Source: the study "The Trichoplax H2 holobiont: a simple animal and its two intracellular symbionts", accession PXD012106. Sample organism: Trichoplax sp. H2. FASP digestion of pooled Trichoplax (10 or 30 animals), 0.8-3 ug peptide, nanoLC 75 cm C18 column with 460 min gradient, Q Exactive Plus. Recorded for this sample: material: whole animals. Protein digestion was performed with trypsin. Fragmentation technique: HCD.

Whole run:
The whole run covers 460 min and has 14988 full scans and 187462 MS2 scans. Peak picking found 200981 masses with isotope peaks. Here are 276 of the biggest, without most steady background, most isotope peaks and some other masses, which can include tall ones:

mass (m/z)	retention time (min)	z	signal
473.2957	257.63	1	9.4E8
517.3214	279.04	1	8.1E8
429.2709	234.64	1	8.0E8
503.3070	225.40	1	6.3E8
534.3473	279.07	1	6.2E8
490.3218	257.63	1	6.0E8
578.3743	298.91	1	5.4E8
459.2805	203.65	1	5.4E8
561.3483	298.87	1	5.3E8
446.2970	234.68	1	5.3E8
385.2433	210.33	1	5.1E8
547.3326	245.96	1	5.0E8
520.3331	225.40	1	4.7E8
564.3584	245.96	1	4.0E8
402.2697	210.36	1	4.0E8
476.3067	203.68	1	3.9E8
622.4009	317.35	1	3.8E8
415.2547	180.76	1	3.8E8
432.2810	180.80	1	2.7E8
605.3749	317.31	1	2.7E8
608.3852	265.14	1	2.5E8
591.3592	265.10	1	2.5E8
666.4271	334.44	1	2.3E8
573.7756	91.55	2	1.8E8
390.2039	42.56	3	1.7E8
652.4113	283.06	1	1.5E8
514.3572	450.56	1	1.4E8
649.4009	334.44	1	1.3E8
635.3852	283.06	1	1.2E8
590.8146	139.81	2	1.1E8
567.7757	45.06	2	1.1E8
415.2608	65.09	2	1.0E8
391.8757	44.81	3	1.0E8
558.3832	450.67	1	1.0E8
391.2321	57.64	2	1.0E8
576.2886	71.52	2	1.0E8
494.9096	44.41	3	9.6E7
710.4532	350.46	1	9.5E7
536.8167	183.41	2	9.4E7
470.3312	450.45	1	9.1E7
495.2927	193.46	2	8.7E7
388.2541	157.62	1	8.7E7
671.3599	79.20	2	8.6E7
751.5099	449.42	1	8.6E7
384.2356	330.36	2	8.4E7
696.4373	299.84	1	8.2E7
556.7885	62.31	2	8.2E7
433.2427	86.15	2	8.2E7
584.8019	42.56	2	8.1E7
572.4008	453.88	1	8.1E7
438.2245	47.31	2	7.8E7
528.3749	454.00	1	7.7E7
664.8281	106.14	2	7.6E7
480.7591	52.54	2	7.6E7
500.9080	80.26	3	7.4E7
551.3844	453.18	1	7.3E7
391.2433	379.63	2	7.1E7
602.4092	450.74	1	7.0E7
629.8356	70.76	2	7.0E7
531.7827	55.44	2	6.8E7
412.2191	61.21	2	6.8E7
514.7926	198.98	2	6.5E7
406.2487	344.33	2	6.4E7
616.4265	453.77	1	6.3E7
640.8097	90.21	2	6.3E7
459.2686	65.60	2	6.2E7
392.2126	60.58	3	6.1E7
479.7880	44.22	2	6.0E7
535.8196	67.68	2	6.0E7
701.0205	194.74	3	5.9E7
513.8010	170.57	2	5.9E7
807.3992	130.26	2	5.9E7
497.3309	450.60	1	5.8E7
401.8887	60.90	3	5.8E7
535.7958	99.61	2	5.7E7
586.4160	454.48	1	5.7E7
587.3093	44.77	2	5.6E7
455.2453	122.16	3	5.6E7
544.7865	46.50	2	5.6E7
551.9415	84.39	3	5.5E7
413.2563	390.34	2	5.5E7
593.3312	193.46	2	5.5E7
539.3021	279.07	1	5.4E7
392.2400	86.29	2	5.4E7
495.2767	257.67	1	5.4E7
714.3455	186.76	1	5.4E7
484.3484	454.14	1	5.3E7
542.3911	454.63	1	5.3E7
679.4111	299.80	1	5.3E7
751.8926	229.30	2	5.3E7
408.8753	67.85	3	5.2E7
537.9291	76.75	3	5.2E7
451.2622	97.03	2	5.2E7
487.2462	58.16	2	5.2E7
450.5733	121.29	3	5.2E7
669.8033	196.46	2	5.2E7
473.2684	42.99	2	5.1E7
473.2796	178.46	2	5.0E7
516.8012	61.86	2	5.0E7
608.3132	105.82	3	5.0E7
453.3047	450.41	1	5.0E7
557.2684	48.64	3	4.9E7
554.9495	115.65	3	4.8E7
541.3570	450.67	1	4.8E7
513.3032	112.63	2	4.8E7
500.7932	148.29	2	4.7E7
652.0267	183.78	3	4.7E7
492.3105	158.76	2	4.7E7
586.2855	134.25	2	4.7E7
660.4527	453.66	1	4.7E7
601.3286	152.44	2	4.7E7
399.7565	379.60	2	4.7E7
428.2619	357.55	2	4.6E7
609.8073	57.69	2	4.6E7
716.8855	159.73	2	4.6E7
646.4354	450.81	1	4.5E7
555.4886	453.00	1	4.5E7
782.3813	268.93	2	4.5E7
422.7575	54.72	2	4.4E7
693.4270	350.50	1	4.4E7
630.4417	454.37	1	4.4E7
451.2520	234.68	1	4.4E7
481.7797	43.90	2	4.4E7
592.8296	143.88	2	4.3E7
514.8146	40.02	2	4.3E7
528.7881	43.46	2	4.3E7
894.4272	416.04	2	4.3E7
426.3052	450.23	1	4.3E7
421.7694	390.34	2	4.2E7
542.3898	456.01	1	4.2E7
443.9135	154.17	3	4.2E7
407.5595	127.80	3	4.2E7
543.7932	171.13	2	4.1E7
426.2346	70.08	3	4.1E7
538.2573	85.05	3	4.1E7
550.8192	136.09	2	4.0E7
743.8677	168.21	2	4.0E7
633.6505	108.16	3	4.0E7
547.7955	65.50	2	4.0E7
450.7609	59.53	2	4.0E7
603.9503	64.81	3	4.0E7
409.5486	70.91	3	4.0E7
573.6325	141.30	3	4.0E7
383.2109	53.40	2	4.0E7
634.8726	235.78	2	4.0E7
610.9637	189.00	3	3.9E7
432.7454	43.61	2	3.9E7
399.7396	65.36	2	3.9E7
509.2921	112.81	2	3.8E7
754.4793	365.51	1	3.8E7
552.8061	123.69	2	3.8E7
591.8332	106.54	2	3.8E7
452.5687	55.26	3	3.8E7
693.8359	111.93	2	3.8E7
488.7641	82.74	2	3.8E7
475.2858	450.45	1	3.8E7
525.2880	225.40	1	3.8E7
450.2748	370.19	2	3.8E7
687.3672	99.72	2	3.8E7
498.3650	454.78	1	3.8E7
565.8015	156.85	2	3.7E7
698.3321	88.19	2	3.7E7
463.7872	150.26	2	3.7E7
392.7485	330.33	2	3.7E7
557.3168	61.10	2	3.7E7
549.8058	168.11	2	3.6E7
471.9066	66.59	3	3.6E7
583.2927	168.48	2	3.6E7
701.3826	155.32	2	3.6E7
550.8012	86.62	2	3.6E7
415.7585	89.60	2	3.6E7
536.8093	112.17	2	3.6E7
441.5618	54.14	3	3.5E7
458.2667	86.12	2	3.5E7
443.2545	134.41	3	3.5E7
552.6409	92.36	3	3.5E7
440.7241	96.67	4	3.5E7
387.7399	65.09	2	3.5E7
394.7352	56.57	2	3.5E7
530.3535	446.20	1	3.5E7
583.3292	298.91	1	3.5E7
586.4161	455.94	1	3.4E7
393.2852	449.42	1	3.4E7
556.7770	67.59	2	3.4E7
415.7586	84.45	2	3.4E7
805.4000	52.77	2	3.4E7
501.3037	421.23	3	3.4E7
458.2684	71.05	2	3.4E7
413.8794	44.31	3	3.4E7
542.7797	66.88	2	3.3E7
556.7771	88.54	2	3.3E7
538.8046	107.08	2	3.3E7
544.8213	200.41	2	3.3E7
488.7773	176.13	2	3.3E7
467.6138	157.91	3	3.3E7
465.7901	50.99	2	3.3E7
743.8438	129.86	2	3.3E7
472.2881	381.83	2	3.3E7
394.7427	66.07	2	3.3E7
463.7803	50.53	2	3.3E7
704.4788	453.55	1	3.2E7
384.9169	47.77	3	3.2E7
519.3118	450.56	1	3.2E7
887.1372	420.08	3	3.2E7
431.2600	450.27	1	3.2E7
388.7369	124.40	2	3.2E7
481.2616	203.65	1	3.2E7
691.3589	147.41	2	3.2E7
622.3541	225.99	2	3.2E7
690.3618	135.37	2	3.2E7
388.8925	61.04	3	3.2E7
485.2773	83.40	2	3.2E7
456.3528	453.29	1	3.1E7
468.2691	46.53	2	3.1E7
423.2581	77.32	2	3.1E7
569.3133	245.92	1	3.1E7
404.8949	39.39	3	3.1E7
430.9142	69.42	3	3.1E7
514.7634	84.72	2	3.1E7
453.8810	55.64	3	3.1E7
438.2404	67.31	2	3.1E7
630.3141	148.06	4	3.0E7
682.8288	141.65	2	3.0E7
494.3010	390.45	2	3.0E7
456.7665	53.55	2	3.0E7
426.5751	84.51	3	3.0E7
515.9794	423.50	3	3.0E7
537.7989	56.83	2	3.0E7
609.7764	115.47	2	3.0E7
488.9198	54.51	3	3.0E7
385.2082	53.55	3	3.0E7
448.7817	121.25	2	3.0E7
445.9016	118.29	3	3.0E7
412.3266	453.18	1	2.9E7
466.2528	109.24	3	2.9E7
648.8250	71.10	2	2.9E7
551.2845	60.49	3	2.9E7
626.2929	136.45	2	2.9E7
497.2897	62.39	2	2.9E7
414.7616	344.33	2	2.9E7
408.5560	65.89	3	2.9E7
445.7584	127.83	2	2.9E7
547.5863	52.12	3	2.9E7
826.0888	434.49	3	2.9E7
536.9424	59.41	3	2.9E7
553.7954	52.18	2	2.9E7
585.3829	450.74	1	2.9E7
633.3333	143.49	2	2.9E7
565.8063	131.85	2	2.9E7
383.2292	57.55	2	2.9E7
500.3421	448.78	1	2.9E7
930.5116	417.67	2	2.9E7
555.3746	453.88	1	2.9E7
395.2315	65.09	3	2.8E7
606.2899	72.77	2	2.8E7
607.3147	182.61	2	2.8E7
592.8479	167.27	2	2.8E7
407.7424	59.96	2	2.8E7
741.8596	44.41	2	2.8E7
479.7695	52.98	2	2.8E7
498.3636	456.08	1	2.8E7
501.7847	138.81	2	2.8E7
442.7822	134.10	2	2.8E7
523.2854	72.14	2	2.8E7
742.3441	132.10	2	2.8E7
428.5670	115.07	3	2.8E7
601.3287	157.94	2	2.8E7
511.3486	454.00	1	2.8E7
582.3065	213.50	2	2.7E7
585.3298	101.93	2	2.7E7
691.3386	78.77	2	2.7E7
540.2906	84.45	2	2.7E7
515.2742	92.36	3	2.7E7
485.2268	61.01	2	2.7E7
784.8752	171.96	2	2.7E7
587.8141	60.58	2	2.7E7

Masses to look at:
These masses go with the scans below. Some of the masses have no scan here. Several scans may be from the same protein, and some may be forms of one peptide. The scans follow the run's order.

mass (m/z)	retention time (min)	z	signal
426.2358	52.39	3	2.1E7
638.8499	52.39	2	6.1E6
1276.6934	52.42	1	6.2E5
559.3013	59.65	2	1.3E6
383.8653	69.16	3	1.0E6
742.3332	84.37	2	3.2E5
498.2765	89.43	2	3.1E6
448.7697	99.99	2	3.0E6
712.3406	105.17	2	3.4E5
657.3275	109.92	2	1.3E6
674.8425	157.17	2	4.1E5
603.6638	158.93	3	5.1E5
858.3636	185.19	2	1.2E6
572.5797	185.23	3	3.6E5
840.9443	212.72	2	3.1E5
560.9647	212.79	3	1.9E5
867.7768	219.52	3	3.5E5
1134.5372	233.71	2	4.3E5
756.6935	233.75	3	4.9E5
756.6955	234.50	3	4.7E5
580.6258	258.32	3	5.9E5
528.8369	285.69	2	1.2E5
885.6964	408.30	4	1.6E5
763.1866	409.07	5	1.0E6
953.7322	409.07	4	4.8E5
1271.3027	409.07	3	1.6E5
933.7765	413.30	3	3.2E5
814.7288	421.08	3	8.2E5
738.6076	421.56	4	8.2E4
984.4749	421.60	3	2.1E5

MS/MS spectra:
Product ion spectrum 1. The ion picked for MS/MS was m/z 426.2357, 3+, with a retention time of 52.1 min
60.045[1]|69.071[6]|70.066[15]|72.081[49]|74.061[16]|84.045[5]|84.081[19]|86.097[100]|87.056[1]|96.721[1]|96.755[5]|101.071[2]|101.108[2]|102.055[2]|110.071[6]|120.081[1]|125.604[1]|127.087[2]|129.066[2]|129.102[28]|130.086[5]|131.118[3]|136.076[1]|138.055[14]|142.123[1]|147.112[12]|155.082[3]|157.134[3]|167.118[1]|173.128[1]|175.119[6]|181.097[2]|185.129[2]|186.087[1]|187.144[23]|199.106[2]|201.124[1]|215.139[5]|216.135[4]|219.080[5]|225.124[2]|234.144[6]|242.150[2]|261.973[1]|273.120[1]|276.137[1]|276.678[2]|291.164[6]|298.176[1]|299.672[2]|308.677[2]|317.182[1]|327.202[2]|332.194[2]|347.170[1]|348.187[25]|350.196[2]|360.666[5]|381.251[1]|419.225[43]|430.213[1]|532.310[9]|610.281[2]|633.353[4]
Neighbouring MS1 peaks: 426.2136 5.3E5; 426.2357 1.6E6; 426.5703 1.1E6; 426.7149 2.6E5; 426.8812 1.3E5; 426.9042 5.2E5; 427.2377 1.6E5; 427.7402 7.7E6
Matched peaks: 147.112 y1; 74.061 y1(2+); 234.144 y2; 291.164 y3; 348.187 y4; 419.225 y5; 532.310 y6; 633.353 y7; 317.182 y7(2+); 219.080 b2; 347.170 b3; 129.102 y1-18; 130.086 y1-17; 216.135 y2-18; 155.082 b2-64; 101.071 AG-28 internal; 129.066 AG internal; 157.134 IA-28 internal; 173.128 TV-28 internal; 181.097 PT-18 internal; 185.129 IA internal; 186.087 AGG internal; 187.144 TI-28 internal; 199.106 PT internal; 201.124 TV internal; 215.139 TI internal; 242.150 IAG internal; 273.120 AGGS internal; 276.137 M[+15.9949]K internal; 298.176 PTV internal; 327.202 KPT internal; 60.045 immonium S; 70.066 immonium P; 72.081 immonium V; 84.081 immonium K-17; 86.097 immonium L/I; 101.108 immonium K
Sequence: AM[+15.9949]KPTVTIAGGSK (prob. 99%)

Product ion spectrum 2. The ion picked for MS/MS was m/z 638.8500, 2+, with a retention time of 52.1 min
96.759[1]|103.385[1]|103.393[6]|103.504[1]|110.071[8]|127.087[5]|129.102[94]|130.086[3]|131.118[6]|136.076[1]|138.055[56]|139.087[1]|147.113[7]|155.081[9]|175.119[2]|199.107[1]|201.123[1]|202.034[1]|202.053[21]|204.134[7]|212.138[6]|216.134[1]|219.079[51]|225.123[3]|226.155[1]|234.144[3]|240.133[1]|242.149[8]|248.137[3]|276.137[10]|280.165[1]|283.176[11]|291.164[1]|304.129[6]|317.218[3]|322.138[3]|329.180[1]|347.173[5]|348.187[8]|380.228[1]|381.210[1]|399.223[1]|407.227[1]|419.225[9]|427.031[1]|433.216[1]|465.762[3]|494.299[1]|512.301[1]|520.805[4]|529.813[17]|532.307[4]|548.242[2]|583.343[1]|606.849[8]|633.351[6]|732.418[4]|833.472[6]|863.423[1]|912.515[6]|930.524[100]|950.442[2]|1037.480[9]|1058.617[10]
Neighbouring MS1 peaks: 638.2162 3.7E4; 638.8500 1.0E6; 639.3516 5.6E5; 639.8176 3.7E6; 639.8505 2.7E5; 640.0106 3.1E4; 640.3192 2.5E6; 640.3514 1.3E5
Same neutral mass as scan 1, at another charge and at about the same time. Recurring here: scan 1's b3, y1, y2, y3, y4, y5, y6 and y7.
Matched peaks: 147.113 y1; 234.144 y2; 291.164 y3; 348.187 y4; 419.225 y5; 532.307 y6; 633.351 y7; 732.418 y8; 833.472 y9; 930.524 y10; 465.762 y10(2+); 1058.617 y11; 529.813 y11(2+); 219.079 b2; 347.173 b3; 129.102 y1-18; 130.086 y1-17; 216.134 y2-18; 912.515 y10-18; 520.805 y11-18(2+); 155.081 b2-64; 283.176 b3-64; 380.228 b4-64; 606.849 p-64(2+); 199.107 PT internal; 201.123 TV internal; 226.155 KP internal; 242.149 IAG internal; 276.137 M[+15.9949]K internal; 399.223 PTVT internal; 583.343 PTVTIA internal
Sequence: AM[+15.9949]KPTVTIAGGSK (prob. 99%)

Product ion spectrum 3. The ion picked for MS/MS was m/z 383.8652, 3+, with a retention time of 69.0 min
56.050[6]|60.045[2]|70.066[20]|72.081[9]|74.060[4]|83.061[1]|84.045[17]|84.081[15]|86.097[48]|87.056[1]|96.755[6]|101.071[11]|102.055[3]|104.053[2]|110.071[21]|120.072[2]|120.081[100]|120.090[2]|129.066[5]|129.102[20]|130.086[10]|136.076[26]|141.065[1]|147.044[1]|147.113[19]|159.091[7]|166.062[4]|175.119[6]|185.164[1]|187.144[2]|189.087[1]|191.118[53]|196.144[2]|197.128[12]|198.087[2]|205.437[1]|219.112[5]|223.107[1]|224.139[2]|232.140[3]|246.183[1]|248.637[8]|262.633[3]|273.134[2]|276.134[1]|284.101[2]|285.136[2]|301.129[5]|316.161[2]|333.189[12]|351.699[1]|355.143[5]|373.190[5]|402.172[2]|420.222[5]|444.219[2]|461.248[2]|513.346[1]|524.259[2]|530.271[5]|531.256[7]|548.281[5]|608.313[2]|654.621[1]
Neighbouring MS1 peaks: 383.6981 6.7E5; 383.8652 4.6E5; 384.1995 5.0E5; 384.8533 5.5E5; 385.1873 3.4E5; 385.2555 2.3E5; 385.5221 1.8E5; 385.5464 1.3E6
Matched peaks: 175.119 y1; 232.140 y2; 333.189 y3; 461.248 y4; 608.313 y5; 373.190 y6(2+); 316.161 y3-17; 444.219 y4-17; 224.139 b2-18; 524.259 b4-18; 262.633 b4-18(2+); 101.071 a1; 273.134 YH-28 internal; 276.134 FQ internal; 285.136 HF internal; 301.129 YH internal; 74.060 immonium T; 84.045 immonium Q-17; 86.097 immonium L/I; 110.071 immonium H; 120.081 immonium F; 136.076 immonium Y
Sequence: QLYHFQTGR (prob. 99%)

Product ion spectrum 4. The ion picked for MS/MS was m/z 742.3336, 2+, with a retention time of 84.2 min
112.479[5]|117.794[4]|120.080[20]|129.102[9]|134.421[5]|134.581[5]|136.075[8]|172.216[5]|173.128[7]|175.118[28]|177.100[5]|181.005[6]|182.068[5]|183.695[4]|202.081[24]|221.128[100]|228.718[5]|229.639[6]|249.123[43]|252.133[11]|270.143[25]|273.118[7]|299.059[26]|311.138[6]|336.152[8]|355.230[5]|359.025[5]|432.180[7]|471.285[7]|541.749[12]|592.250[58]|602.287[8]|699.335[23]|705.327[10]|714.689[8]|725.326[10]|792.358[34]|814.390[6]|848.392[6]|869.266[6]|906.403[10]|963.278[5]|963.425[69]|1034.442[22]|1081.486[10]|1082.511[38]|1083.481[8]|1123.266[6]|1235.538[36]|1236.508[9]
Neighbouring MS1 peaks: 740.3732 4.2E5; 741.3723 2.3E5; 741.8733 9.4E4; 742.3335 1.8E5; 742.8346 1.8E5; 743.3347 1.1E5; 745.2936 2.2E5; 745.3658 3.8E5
Matched peaks: 175.118 y1; 592.250 y5; 705.327 y6; 792.358 y7; 906.403 y8; 963.425 y9; 1034.442 y10; 1235.538 y12; 249.123 b2; 336.152 b3; 432.180 b4-18; 221.128 a2; 202.081 SN internal; 273.118 SNA internal; 120.080 immonium F
Sequence: TFSNAGNSLGC[+57.0215]AER (prob. 99%)

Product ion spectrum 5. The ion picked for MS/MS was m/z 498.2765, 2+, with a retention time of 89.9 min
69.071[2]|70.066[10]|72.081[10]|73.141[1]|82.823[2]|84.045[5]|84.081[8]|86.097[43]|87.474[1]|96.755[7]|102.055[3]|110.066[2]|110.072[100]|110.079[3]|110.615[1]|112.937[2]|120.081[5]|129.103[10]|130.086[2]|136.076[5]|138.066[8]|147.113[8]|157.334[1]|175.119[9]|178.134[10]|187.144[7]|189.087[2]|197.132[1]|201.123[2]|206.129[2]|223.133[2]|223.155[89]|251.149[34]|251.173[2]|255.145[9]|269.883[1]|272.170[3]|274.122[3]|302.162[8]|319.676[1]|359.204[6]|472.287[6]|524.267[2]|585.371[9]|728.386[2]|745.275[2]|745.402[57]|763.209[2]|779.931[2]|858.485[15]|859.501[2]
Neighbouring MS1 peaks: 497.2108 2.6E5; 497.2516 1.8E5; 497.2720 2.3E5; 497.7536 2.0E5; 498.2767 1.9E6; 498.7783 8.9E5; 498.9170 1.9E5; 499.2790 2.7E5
Matched peaks: 175.119 y1; 272.170 y2; 359.204 y3; 472.287 y4; 585.371 y5; 745.402 y6; 858.485 y7; 251.149 b2; 524.267 b4; 255.145 y2-17; 223.155 a2; 201.123 LS internal; 274.122 IC[+57.0215] internal; 70.066 immonium P; 86.097 immonium L/I; 110.072 immonium H
Sequence: HIC[+57.0215]LLSPR (prob. 99%)

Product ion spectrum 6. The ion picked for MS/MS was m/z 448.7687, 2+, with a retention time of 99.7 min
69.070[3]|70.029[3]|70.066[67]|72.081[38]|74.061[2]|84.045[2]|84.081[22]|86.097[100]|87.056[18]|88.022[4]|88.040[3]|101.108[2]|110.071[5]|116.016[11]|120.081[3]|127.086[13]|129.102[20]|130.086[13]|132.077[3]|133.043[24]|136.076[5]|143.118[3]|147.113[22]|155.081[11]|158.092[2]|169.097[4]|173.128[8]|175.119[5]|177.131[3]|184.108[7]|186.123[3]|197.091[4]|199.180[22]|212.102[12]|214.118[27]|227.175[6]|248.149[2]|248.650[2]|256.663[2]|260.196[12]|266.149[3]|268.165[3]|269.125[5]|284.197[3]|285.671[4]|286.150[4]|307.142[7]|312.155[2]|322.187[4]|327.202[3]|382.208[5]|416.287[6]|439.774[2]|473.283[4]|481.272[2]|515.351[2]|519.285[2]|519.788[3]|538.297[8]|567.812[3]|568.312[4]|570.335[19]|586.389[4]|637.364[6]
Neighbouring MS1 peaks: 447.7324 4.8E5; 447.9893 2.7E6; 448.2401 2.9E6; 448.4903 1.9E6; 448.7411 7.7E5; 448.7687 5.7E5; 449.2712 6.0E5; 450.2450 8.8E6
Matched peaks: 175.119 y1; 473.283 y4; 570.335 y5; 285.671 y5(2+); 214.118 b2; 327.202 b3; 158.092 y1-17; 286.150 y2-17; 197.091 b2-17; 186.123 a2; 169.097 PA internal; 268.165 PAV internal; 70.066 immonium P; 72.081 immonium V; 84.045 immonium Q-17; 86.097 immonium L/I; 87.056 immonium N
Sequence: VNLPAVQR (prob. 95%)

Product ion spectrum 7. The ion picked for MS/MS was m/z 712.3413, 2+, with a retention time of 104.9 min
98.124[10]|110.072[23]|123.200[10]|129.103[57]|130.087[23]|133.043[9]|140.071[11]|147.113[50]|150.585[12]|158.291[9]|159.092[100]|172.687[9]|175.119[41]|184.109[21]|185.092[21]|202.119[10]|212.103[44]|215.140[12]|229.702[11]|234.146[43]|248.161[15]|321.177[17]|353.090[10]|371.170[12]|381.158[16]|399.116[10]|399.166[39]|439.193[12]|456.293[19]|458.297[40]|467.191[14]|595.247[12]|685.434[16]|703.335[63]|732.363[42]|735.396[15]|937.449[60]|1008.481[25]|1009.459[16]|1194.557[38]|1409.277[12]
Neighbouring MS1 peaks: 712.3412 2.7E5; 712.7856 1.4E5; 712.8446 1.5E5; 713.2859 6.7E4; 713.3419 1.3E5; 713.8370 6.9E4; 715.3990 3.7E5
Matched peaks: none made
Sequence: no reliable match

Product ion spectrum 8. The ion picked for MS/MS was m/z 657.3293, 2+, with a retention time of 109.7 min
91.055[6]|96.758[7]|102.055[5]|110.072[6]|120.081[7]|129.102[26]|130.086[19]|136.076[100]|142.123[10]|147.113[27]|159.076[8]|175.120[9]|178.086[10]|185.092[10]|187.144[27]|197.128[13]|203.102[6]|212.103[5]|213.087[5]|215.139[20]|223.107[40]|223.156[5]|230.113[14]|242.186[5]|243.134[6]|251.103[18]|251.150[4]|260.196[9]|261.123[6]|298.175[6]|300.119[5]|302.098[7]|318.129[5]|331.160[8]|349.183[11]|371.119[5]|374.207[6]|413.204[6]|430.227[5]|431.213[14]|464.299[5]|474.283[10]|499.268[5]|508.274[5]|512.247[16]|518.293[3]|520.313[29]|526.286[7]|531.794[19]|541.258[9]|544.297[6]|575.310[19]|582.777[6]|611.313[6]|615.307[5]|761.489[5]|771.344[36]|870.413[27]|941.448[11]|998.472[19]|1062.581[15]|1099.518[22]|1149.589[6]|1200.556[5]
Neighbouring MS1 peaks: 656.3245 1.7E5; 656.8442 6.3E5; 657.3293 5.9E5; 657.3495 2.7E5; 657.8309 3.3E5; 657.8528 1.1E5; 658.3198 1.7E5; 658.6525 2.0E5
Matched peaks: 175.120 y1; 349.183 y3; 512.247 y4; 611.313 y5; 771.344 y6; 870.413 y7; 941.448 y8; 998.472 y9; 1099.518 y10; 1200.556 y11; 215.139 b2; 541.258 y10-18(2+); 197.128 b2-18; 298.175 b3-18; 187.144 a2; 159.076 TG internal; 185.092 TT-18 internal; 203.102 TT internal; 212.103 TGA-18 internal; 223.107 YS-28 internal; 230.113 TGA internal; 251.103 YS internal; 331.160 TTGA internal; 136.076 immonium Y
Sequence: ITTGAVC[+57.0215]VYSSR (prob. 99%)

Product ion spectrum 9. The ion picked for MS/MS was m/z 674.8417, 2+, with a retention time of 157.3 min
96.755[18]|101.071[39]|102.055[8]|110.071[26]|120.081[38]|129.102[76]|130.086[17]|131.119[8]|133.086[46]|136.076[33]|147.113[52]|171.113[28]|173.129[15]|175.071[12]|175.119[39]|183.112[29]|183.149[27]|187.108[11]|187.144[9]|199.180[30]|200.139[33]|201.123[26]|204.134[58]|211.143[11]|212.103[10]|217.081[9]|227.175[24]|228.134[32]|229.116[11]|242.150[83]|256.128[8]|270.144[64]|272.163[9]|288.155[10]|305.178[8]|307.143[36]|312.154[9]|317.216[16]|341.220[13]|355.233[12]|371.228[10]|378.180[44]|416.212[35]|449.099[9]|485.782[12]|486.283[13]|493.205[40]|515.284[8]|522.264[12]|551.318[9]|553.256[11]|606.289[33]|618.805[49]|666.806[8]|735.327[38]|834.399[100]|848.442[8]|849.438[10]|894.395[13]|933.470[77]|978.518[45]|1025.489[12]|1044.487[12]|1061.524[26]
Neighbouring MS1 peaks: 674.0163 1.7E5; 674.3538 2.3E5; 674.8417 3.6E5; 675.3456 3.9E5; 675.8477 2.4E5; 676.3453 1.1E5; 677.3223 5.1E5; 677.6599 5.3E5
Matched peaks: 147.113 y1; 307.143 y2; 378.180 y3; 493.205 y4; 606.289 y5; 735.327 y6; 834.399 y7; 933.470 y8; 1061.524 y9; 175.071 b2; 288.155 b3; 416.212 b4; 515.284 b5; 129.102 y1-18; 130.086 y1-17; 522.264 y9-18(2+); 270.144 b3-18; 341.220 IQV internal; 101.071 immonium Q; 102.055 immonium E
Sequence: SSIQVVELDAC[+57.0215]K (prob. 99%)

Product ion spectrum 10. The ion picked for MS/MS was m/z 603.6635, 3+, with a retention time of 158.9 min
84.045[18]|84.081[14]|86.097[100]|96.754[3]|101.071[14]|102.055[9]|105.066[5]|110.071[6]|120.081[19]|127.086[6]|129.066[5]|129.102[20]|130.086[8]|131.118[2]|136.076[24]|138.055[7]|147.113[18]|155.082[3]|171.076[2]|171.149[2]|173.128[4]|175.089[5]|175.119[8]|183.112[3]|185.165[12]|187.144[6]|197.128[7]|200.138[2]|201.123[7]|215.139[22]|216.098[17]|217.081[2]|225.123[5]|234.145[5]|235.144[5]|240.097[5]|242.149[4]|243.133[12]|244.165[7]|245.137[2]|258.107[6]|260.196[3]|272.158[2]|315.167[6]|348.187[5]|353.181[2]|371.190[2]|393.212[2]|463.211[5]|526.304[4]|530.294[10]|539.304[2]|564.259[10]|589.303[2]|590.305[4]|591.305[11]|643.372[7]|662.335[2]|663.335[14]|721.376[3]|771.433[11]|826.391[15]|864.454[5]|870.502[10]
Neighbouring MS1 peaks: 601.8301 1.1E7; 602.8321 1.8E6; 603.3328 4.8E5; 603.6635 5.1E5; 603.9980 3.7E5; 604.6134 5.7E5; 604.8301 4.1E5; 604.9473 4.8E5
Matched peaks: 147.113 y1; 234.145 y2; 348.187 y3; 463.211 y4; 564.259 y5; 663.335 y6; 826.391 y7; 530.294 b6; 643.372 b7; 771.433 b8; 870.502 b9; 129.102 y1-18; 130.086 y1-17; 173.128 VT-28 internal; 183.112 VT-18 internal; 201.123 VT internal; 216.098 GSA internal; 217.081 TD internal; 242.149 IQ internal; 315.167 GSAV internal; 84.045 immonium Q-17; 84.081 immonium K-17; 86.097 immonium L/I; 101.071 immonium Q; 136.076 immonium Y
Sequence: KSGSAVIQVIYVTDNSK (prob. 99%)

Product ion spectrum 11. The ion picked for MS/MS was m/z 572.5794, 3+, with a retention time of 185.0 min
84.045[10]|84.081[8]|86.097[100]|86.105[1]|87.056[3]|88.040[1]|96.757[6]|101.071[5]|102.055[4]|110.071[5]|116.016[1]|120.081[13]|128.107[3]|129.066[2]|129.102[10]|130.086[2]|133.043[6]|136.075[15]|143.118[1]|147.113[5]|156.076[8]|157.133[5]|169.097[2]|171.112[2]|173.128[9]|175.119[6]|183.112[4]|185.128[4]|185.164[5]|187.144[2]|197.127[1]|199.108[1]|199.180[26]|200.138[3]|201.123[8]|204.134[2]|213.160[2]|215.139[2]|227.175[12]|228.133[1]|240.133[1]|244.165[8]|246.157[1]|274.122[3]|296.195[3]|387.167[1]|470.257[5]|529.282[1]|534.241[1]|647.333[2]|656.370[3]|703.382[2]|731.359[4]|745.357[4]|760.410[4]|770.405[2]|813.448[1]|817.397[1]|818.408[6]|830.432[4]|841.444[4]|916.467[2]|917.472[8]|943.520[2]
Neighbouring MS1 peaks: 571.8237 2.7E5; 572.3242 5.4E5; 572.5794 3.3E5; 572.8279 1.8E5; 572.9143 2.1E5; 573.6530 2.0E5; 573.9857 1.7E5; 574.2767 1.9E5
Matched peaks: 156.076 y1; 529.282 y4; 169.097 b2; 240.133 b3; 387.167 b4; 534.241 b5; 84.045 immonium Q-17; 86.097 immonium L/I; 88.040 immonium D; 101.071 immonium Q; 110.071 immonium H; 120.081 immonium F; 133.043 immonium C(cam); 136.075 immonium Y
Sequence: APAM[+15.9949]FYQC[+57.0215]SDIM[+15.9949]IH (prob. 90%)

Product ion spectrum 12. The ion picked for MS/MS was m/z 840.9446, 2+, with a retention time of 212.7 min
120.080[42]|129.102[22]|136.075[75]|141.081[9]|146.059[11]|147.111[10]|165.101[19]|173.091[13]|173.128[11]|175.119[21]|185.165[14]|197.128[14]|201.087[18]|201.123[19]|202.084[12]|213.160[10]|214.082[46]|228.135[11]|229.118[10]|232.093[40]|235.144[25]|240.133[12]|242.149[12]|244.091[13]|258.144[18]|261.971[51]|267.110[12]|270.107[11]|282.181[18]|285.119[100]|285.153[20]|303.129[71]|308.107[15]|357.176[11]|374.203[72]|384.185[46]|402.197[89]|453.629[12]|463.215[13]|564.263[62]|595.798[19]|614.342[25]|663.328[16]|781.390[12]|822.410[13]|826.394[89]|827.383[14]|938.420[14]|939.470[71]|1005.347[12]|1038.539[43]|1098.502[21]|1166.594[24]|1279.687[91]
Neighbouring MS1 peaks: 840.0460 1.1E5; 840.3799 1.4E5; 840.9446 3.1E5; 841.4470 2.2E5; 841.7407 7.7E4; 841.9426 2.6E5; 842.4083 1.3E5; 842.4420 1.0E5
Relative to scan 10, the neutral mass is about 128.09 Da lighter. Shared peaks include that scan's y1, y4, y5, y6 and y7. Moved by the same mass: that scan's b6 to 402.197 (b5 here).
Matched peaks: 147.111 y1; 463.215 y4; 564.263 y5; 663.328 y6; 826.394 y7; 939.470 y8; 1038.539 y9; 1166.594 y10; 1279.687 y11; 232.093 b3; 303.129 b4; 402.197 b5; 129.102 y1-18; 214.082 b3-18; 285.119 b4-18; 384.185 b5-18; 374.203 a5; 173.128 VT-28 internal; 185.165 VI-28 internal; 201.123 VT internal; 202.084 NS internal; 213.160 VI internal; 228.135 QV internal; 240.133 SAV-18 internal; 242.149 IQ internal; 258.144 SAV internal; 136.075 immonium Y
Sequence: SGSAVIQVIYVTDNSK (prob. 99%)

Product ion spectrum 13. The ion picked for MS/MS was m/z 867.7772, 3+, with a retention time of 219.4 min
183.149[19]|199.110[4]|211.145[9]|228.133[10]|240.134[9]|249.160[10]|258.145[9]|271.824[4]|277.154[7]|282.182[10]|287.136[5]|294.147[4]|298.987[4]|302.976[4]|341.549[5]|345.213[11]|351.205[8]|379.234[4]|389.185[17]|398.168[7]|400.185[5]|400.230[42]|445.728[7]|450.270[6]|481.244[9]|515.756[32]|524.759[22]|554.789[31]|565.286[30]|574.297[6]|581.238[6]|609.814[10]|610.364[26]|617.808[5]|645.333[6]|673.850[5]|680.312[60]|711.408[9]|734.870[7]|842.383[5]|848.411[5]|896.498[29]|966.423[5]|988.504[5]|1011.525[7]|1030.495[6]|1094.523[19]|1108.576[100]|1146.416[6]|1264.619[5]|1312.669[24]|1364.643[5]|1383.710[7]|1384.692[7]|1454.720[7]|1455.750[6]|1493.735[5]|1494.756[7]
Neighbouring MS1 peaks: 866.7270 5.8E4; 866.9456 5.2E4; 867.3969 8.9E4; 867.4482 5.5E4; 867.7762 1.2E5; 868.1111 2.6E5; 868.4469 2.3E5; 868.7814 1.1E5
Matched peaks: 400.230 y3; 610.364 y5; 711.408 y6; 896.498 y8; 1011.525 y9; 1108.576 y10; 554.789 y10(2+); 1312.669 y12; 1383.710 y13; 1454.720 y14; 581.238 b5; 680.312 b6; 389.185 b7(2+); 445.728 b8(2+); 481.244 b9(2+); 524.759 b10(2+); 574.297 b11(2+); 609.814 b12(2+); 645.333 b13(2+); 673.850 b14(2+); 1493.735 b15; 1030.495 b10-18; 515.756 b10-18(2+); 565.286 b11-18(2+); 183.149 PI-28 internal; 211.145 PI internal; 228.133 QV internal; 240.134 ASV-18 internal; 258.145 ASV internal; 282.182 PIA internal; 287.136 GQT internal; 398.168 PDGQ internal
Sequence: NNHSQVPIASVAAGFPDGQTPLPQR (prob. 99%)

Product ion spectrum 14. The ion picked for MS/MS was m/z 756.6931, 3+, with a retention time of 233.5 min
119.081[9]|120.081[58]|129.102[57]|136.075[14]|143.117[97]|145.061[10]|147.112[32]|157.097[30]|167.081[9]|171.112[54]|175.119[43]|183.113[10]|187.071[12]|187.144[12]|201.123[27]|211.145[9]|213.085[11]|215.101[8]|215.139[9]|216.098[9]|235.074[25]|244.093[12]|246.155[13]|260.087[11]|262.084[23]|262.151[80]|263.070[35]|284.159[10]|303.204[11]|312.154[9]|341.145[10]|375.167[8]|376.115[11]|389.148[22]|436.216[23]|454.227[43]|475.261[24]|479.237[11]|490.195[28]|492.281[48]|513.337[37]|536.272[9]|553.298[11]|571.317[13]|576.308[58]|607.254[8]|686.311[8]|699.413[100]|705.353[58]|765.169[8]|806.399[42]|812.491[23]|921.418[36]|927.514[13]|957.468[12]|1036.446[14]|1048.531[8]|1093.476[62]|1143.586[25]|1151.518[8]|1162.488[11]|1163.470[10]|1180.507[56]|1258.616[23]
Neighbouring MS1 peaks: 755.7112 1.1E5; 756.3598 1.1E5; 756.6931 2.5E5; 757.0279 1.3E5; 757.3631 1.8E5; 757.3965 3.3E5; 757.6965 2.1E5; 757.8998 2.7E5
Matched peaks: 175.119 y1; 262.151 y2; 475.261 y4; 576.308 y5; 705.353 y6; 806.399 y7; 921.418 y8; 1036.446 y9; 1093.476 y10; 1180.507 y11; 171.112 b2; 1162.488 y11-18; 1163.470 y11-17; 957.468 b9-18; 143.117 a2; 145.061 SG internal; 183.113 VT-18 internal; 187.144 LT-28 internal; 201.123 VT internal; 215.139 LT internal; 216.098 TN internal; 260.087 SGD internal; 262.084 TC[+57.0215] internal; 375.167 TC[+57.0215]L internal; 389.148 C[+57.0215]LD internal; 490.195 TC[+57.0215]LD internal
Sequence: AVTC[+57.0215]LDLTTLSGDDTETNVSR (prob. 99%)

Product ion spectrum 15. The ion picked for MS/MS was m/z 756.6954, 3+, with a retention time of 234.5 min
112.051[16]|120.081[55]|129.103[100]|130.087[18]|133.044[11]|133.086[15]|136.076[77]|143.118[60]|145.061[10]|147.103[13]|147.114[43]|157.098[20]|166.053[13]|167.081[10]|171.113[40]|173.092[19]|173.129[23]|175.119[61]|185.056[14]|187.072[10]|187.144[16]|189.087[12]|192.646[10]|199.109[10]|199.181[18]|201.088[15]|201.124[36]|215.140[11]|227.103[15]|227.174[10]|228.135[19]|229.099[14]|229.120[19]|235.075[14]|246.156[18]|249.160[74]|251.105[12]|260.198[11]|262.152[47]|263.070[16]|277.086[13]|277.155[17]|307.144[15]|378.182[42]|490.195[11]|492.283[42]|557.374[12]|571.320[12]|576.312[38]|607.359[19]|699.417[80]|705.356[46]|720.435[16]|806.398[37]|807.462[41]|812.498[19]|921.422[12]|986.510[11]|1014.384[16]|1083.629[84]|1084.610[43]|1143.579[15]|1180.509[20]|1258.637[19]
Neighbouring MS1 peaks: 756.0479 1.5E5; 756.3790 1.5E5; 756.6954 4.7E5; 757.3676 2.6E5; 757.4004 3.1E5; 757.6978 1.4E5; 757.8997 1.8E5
The same precursor as scan 14. The peaks in common include scan 14's b2, y1, y2, y5, y6, y7, y8 and y11.
Matched peaks: 175.119 y1; 262.152 y2; 576.312 y5; 705.356 y6; 806.398 y7; 921.422 y8; 1180.509 y11; 171.113 b2; 143.118 a2; 490.195 TC[+57.0215]LD internal; 133.044 immonium C(cam)
Sequence: AVTC[+57.0215]LDLTTLSGDDTETNVSR (prob. 90%)

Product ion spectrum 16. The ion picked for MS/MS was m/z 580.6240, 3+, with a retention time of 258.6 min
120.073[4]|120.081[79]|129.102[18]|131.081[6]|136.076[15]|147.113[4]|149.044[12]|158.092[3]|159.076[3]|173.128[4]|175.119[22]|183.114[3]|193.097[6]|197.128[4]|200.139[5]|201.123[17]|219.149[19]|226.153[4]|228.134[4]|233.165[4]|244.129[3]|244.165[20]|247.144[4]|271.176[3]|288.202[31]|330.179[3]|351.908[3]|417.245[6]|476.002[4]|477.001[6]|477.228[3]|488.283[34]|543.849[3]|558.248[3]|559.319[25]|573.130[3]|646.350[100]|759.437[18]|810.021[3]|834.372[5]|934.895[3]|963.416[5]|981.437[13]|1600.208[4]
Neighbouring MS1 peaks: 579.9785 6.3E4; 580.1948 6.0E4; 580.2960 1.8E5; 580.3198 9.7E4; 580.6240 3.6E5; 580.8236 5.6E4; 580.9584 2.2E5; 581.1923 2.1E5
Matched peaks: none made
Sequence: not identified

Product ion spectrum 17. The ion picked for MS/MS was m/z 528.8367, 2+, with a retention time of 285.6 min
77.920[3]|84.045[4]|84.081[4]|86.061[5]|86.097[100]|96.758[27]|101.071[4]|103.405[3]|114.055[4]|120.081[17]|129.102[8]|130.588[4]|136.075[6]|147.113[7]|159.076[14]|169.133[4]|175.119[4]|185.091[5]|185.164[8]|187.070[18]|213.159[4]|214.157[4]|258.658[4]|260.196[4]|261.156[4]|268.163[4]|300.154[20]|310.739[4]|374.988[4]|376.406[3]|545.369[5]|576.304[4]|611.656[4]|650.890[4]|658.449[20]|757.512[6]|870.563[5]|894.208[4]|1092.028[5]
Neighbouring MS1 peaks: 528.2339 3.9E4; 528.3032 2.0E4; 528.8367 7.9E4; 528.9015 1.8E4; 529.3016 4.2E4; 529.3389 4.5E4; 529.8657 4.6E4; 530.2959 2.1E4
Matched peaks: 147.113 y1; 260.196 y2; 545.369 y5; 658.449 y6; 757.512 y7; 187.070 b2; 300.154 b3; 129.102 y1-18; 159.076 a2; 185.164 LV-28 internal; 213.159 LV internal; 84.081 immonium K-17; 86.097 immonium L/I
Sequence: DALVIATILK (prob. 99%)

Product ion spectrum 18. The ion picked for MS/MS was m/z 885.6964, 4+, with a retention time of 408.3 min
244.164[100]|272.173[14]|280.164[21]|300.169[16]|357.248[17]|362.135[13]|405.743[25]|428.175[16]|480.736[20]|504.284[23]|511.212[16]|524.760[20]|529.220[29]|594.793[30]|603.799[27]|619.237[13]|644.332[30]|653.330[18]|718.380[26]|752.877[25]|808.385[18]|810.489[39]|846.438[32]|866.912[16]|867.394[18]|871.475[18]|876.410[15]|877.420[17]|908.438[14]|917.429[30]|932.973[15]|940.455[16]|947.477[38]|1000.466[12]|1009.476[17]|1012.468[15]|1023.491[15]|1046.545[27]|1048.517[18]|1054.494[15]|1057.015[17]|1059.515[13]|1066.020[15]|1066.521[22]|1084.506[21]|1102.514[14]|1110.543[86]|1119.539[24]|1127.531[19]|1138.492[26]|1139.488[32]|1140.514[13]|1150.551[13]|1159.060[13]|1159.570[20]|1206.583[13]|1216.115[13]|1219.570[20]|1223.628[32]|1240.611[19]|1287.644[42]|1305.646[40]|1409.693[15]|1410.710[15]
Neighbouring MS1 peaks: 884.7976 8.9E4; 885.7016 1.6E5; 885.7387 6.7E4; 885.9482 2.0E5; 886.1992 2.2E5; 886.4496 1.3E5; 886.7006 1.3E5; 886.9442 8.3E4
Matched peaks: 244.164 y2; 357.248 y3; 504.284 y4; 718.380 y6; 846.438 y7; 947.477 y8; 1110.543 y9; 1223.628 y10; 1409.693 y11; 1048.517 b9; 524.760 b9(2+); 1119.539 b10; 1206.583 b11; 603.799 b11(2+); 1305.646 b12; 653.330 b12(2+); 866.912 b16(2+); 917.429 b17(2+); 1009.476 b19(2+); 1066.020 b20(2+); 1159.060 b21(2+); 1046.545 y9-64; 594.793 b11-18(2+); 1287.644 b12-18; 644.332 b12-18(2+); 908.438 b17-18(2+); 1000.466 b19-18(2+); 1057.015 b20-18(2+); 1150.551 b21-17(2+); 272.173 LW-28 internal; 300.169 LW internal; 362.135 DVM[+15.9949] internal; 428.175 PDTN internal; 529.220 PDTNT internal; 1066.521 b20(2+) iso1; 1159.570 b21(2+) iso1
Sequence: VEPHSFTHLASVPDTNTPSLWIYTQDVM[+15.9949]IPK (prob. 99%)

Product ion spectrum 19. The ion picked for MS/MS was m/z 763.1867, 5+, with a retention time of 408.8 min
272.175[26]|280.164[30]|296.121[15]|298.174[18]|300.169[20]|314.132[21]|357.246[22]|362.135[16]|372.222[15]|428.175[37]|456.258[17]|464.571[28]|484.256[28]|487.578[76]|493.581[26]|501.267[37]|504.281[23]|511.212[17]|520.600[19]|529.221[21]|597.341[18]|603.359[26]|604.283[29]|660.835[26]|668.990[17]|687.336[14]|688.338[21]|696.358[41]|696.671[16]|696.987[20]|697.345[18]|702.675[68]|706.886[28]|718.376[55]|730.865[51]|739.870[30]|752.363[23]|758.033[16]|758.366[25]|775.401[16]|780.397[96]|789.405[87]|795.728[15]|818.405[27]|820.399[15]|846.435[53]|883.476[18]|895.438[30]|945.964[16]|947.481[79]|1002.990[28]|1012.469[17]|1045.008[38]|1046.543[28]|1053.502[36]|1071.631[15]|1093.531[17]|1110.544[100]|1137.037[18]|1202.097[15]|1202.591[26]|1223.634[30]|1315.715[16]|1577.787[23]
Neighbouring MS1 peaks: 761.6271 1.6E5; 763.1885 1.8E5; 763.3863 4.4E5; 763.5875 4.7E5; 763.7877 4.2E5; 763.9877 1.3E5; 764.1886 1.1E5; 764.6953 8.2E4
Relative to scan 18, the neutral mass is about 272.14 Da heavier. Recurring here: scan 18's y3, y4, y6, y7, y8, y9 and y10. Shifted by that mass, divided by the ion's charge: scan 18's b9(2+) to 660.835 (b12(2+) here), b11(2+) to 739.870 (b14(2+) here), b12 to 1577.787 (b15 here), b12(2+) to 789.405 (b15(2+) here), b16(2+) to 1002.990 (b19(2+) here).
Matched peaks: 357.246 y3; 504.281 y4; 603.359 y5; 718.376 y6; 846.435 y7; 947.481 y8; 1110.544 y9; 1223.634 y10; 372.222 b4; 501.267 b5; 604.283 b11(2+); 660.835 b12(2+); 696.358 b13(2+); 464.571 b13(3+); 739.870 b14(2+); 493.581 b14(3+); 1577.787 b15; 789.405 b15(2+); 895.438 b17(2+); 945.964 b18(2+); 1002.990 b19(2+); 668.990 b19(3+); 1053.502 b20(2+); 702.675 b20(3+); 1202.097 b23(2+); 1046.543 y9-64; 1093.531 y9-17; 1202.591 y21-17(2+); 687.336 b13-18(2+); 730.865 b14-18(2+); 780.397 b15-18(2+); 1045.008 b20-17(2+); 1137.037 b22-17(2+); 272.175 LW-28 internal; 280.164 PSL-18 internal; 296.121 PDT-18 internal; 298.174 PSL internal; 300.169 LW internal; 314.132 PDT internal; 362.135 DVM[+15.9949] internal; 428.175 PDTN internal; 484.256 PSLW internal; 529.221 PDTNT internal
Sequence: SGKVEPHSFTHLASVPDTNTPSLWIYTQDVM[+15.9949]IPK (prob. 99%)

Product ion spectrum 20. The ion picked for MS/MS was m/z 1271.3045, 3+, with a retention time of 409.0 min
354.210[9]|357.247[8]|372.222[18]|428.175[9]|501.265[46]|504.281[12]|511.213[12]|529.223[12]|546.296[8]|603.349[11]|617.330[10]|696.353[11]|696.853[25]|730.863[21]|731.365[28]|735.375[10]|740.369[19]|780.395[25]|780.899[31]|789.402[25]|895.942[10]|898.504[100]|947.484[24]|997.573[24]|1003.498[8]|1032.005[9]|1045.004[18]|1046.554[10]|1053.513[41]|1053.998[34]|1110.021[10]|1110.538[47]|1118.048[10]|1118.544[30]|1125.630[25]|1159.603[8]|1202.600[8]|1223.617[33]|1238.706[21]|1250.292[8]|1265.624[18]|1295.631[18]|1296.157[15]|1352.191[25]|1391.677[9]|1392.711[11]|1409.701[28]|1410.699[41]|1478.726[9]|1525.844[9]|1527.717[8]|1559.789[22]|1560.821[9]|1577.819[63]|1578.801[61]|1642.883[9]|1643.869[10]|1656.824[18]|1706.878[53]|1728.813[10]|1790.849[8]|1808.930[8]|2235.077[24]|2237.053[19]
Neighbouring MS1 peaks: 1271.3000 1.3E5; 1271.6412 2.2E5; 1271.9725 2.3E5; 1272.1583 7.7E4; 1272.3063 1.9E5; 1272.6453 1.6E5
Same neutral mass as scan 19, at another charge and at about the same time. Recurring here: scan 19's b15(2+), b20(2+), y3, y4, y5, y8, y9 and y10.
Matched peaks: 357.247 y3; 504.281 y4; 603.349 y5; 947.484 y8; 1110.538 y9; 1223.617 y10; 1409.701 y11; 1706.878 y14; 2235.077 y19; 1118.048 y19(2+); 372.222 b4; 501.265 b5; 735.375 b7; 696.353 b13(2+); 1478.726 b14; 789.402 b15(2+); 1053.513 b20(2+); 1391.677 y11-18; 1642.883 y14-64; 895.942 y15-17(2+); 1003.498 y17-17(2+); 1202.600 y21-17(2+); 354.210 b4-18; 730.863 b14-18(2+); 731.365 b14-17(2+); 1559.789 b15-18; 780.395 b15-18(2+); 780.899 b15-17(2+); 1656.824 b16-18; 1045.004 b20-17(2+); 1265.624 p-17(3+); 428.175 PDTN internal; 529.223 PDTNT internal; 1410.699 y11 iso1
Sequence: SGKVEPHSFTHLASVPDTNTPSLWIYTQDVM[+15.9949]IPK (prob. 90%)

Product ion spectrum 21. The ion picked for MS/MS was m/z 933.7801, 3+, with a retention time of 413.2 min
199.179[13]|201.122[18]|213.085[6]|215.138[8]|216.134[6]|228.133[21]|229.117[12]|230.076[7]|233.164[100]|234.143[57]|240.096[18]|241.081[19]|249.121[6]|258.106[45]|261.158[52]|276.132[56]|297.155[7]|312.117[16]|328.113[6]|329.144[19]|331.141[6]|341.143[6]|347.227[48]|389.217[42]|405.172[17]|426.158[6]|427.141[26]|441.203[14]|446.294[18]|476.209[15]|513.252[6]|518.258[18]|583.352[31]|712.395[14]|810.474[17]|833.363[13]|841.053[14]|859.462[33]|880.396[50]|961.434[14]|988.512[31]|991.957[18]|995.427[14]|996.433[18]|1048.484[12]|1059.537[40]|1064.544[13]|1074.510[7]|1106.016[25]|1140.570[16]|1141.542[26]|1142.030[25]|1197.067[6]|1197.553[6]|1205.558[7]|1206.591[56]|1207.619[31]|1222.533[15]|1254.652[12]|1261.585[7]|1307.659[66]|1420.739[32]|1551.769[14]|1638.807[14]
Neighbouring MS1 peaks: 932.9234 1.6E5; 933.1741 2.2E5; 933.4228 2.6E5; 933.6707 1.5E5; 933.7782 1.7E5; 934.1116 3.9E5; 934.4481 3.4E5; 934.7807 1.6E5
Matched peaks: 234.143 y2; 347.227 y3; 446.294 y4; 583.352 y5; 712.395 y6; 859.462 y7; 988.512 y8; 1059.537 y9; 1307.659 y11; 1420.739 y12; 1551.769 y13; 1638.807 y14; 991.957 y17(2+); 1106.016 y19(2+); 261.158 b2; 389.217 b3; 518.258 b4; 216.134 y2-18; 215.138 y4-17(2+); 233.164 a2; 201.122 IS internal; 229.117 DL internal; 230.076 DN internal; 240.096 QE-18 internal; 249.121 TF internal; 258.106 QE internal; 276.132 FQ internal; 329.144 QEA internal; 405.172 FQE internal; 476.209 FQEA internal
Sequence: IFQEADLDNDSMLTFAEFEHVISK (prob. 99%)

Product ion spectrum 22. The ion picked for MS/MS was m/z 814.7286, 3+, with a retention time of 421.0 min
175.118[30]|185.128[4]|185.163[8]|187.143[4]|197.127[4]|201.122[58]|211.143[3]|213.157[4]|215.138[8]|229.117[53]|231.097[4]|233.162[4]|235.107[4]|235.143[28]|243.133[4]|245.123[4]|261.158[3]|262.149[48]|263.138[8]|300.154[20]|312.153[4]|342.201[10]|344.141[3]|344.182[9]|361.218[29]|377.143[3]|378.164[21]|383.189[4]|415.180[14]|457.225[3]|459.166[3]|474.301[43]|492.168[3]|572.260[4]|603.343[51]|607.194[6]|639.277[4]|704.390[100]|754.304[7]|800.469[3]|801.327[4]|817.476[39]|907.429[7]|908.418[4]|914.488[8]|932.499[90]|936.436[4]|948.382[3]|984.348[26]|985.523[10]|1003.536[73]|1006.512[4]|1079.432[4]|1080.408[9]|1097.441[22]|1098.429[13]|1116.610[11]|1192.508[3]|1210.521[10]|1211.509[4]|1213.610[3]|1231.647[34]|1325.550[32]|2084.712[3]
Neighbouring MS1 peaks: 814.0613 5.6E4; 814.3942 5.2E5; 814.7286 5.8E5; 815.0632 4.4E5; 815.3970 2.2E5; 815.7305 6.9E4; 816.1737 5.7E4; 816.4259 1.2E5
Matched peaks: 175.118 y1; 262.149 y2; 361.218 y3; 474.301 y4; 603.343 y5; 704.390 y6; 817.476 y7; 932.499 y8; 1003.536 y9; 1116.610 y10; 1231.647 y11; 263.138 b2; 378.164 b3; 639.277 b5; 754.304 b6; 984.348 b8; 1097.441 b9; 1210.521 b10; 1325.550 b11; 245.123 y2-17; 344.182 y6-17(2+); 914.488 y8-18; 985.523 y9-18; 1079.432 b9-18; 1080.408 b9-17; 1192.508 b10-18; 235.143 a2; 185.128 IA internal; 185.163 LV-28 internal; 187.143 LT-28 internal; 197.127 LT-18 internal; 201.122 DL-28 internal; 213.157 LV internal; 215.138 LT internal; 229.117 DL internal; 231.097 TE internal; 243.133 EL internal; 300.154 DIA internal; 342.201 DLI internal; 344.141 DDL internal; 377.143 DFN internal; 415.180 DIAD internal; 457.225 DDLI internal; 459.166 DDDL internal; 492.168 DFND internal
Sequence: VYDFNDDDLIDIADLTELVSR as its M+1 isotope (prob. 99%)

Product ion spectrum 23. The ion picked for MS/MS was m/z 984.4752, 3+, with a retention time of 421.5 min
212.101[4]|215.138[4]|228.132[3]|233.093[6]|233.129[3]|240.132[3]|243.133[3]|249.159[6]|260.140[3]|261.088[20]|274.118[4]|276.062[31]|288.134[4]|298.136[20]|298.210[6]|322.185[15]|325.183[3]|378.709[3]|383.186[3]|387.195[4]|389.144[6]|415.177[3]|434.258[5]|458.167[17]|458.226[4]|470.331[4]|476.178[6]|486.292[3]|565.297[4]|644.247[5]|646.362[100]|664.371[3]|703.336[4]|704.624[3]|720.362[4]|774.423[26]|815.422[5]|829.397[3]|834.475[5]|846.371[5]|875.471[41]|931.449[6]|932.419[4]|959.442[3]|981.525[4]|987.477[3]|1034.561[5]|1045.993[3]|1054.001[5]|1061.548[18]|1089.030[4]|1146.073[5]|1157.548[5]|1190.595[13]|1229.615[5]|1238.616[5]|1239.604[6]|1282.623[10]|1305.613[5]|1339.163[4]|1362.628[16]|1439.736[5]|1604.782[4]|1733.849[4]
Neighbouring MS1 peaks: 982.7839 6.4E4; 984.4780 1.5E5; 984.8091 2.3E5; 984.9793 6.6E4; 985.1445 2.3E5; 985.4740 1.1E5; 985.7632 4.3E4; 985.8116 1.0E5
Matched peaks: 322.185 y2; 646.362 y5; 774.423 y6; 875.471 y7; 1061.548 y8; 1190.595 y9; 1305.613 y10; 1362.628 y11; 1604.782 y13; 931.449 y15(2+); 1089.030 y18(2+); 1238.616 y20(2+); 276.062 b2; 389.144 b3; 476.178 b4; 846.371 b7; 959.442 b8; 1229.615 y20-18(2+); 458.167 b4-18; 644.247 b5-18; 212.101 PN internal; 215.138 EL-28 internal; 228.132 NL internal; 243.133 EL internal; 260.140 MK internal; 274.118 C[+57.0215]L internal; 288.134 WT internal; 298.210 LAL internal; 325.183 PNL internal; 415.177 ELGD internal
Sequence: DC[+57.0215]LSWLALMKEELGDEWTQPNLFR (prob. 99%)

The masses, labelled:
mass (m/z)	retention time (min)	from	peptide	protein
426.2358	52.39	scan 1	AM[+15.9949]KPTVTIAGGSK	Copper acquisition factor BIM1-like domain-containing protein (B3S475)
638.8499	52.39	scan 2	AM[+15.9949]KPTVTIAGGSK	Copper acquisition factor BIM1-like domain-containing protein (B3S475)
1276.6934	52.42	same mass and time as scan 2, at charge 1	AM[+15.9949]KPTVTIAGGSK	Copper acquisition factor BIM1-like domain-containing protein (B3S475)
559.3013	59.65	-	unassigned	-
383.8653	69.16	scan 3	QLYHFQTGR	Deoxyribose-phosphate aldolase (B3RW18)
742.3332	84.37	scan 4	TFSNAGNSLGC[+57.0215]AER	Peptide-N-glycosidase F N-terminal domain-containing protein (B3RQD3)
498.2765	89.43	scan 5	HIC[+57.0215]LLSPR	Copper acquisition factor BIM1-like domain-containing protein (B3S475)
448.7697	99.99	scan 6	VNLPAVQR	Deoxyribose-phosphate aldolase (B3RW18)
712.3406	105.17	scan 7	unassigned	-
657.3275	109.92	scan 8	ITTGAVC[+57.0215]VYSSR	Deoxyribose-phosphate aldolase (B3RW18)
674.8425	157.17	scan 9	SSIQVVELDAC[+57.0215]K	Peptide-N-glycosidase F N-terminal domain-containing protein (B3RQD3)
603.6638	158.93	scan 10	KSGSAVIQVIYVTDNSK	Copper acquisition factor BIM1-like domain-containing protein (B3S475)
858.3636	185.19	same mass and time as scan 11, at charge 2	APAM[+15.9949]FYQC[+57.0215]SDIM[+15.9949]IH	Copper acquisition factor BIM1-like domain-containing protein (B3S475)
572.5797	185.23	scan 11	APAM[+15.9949]FYQC[+57.0215]SDIM[+15.9949]IH	Copper acquisition factor BIM1-like domain-containing protein (B3S475)
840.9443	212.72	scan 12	SGSAVIQVIYVTDNSK	Copper acquisition factor BIM1-like domain-containing protein (B3S475)
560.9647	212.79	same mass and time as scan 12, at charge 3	SGSAVIQVIYVTDNSK	Copper acquisition factor BIM1-like domain-containing protein (B3S475)
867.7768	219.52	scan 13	NNHSQVPIASVAAGFPDGQTPLPQR	Deoxyribose-phosphate aldolase (B3RW18)
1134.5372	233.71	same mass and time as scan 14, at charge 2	AVTC[+57.0215]LDLTTLSGDDTETNVSR	Deoxyribose-phosphate aldolase (B3RW18)
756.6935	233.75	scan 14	AVTC[+57.0215]LDLTTLSGDDTETNVSR	Deoxyribose-phosphate aldolase (B3RW18)
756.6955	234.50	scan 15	AVTC[+57.0215]LDLTTLSGDDTETNVSR	Deoxyribose-phosphate aldolase (B3RW18)
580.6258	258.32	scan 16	unassigned	-
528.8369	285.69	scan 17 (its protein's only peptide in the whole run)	DALVIATILK	Uncharacterized protein (B3RUC6) (rests on one peptide)
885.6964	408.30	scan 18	VEPHSFTHLASVPDTNTPSLWIYTQDVM[+15.9949]IPK	Copper acquisition factor BIM1-like domain-containing protein (B3S475)
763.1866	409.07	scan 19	SGKVEPHSFTHLASVPDTNTPSLWIYTQDVM[+15.9949]IPK	Copper acquisition factor BIM1-like domain-containing protein (B3S475)
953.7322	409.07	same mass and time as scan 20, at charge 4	SGKVEPHSFTHLASVPDTNTPSLWIYTQDVM[+15.9949]IPK	Copper acquisition factor BIM1-like domain-containing protein (B3S475)
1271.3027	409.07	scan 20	SGKVEPHSFTHLASVPDTNTPSLWIYTQDVM[+15.9949]IPK	Copper acquisition factor BIM1-like domain-containing protein (B3S475)
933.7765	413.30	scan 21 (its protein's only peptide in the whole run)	IFQEADLDNDSMLTFAEFEHVISK	EF-hand domain-containing protein (B3S1G2) (rests on one peptide)
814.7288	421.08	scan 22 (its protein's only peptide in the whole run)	VYDFNDDDLIDIADLTELVSR as its M+1 isotope	EF-hand domain-containing protein (B3S1G2) (rests on one peptide)
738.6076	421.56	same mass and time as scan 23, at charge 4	DC[+57.0215]LSWLALMKEELGDEWTQPNLFR	Deoxyribose-phosphate aldolase (B3RW18)
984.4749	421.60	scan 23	DC[+57.0215]LSWLALMKEELGDEWTQPNLFR	Deoxyribose-phosphate aldolase (B3RW18)

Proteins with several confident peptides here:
- Scans 1, 2, 5, 10, 11, 12, 18, 19 and 20: 7 peptides of Copper acquisition factor BIM1-like domain-containing protein (TRIADDRAFT_64148, B3S475, Trichoplax adhaerens). These scans cover residues 20-27, 55-67 and 97-161 of its 161 residues.
- Scans 3, 6, 8, 13, 14, 15 and 23: 6 peptides of Deoxyribose-phosphate aldolase (TRIADDRAFT_24107, B3RW18, Trichoplax adhaerens). These scans cover residues 22-29, 52-72, 96-107, 117-141, 266-289 and 302-310 of its 320 residues.
- Scans 4 and 9: 2 peptides of Peptide-N-glycosidase F N-terminal domain-containing protein (TRIADDRAFT_37261, B3RQD3, Trichoplax adhaerens). These scans cover residues 192-203 and 558-571 of its 648 residues.
- Scans 21 and 22: 2 peptides of EF-hand domain-containing protein (TRIADDRAFT_58279, B3S1G2, Trichoplax adhaerens). These scans cover residues 159-179 and 198-221 of its 246 residues.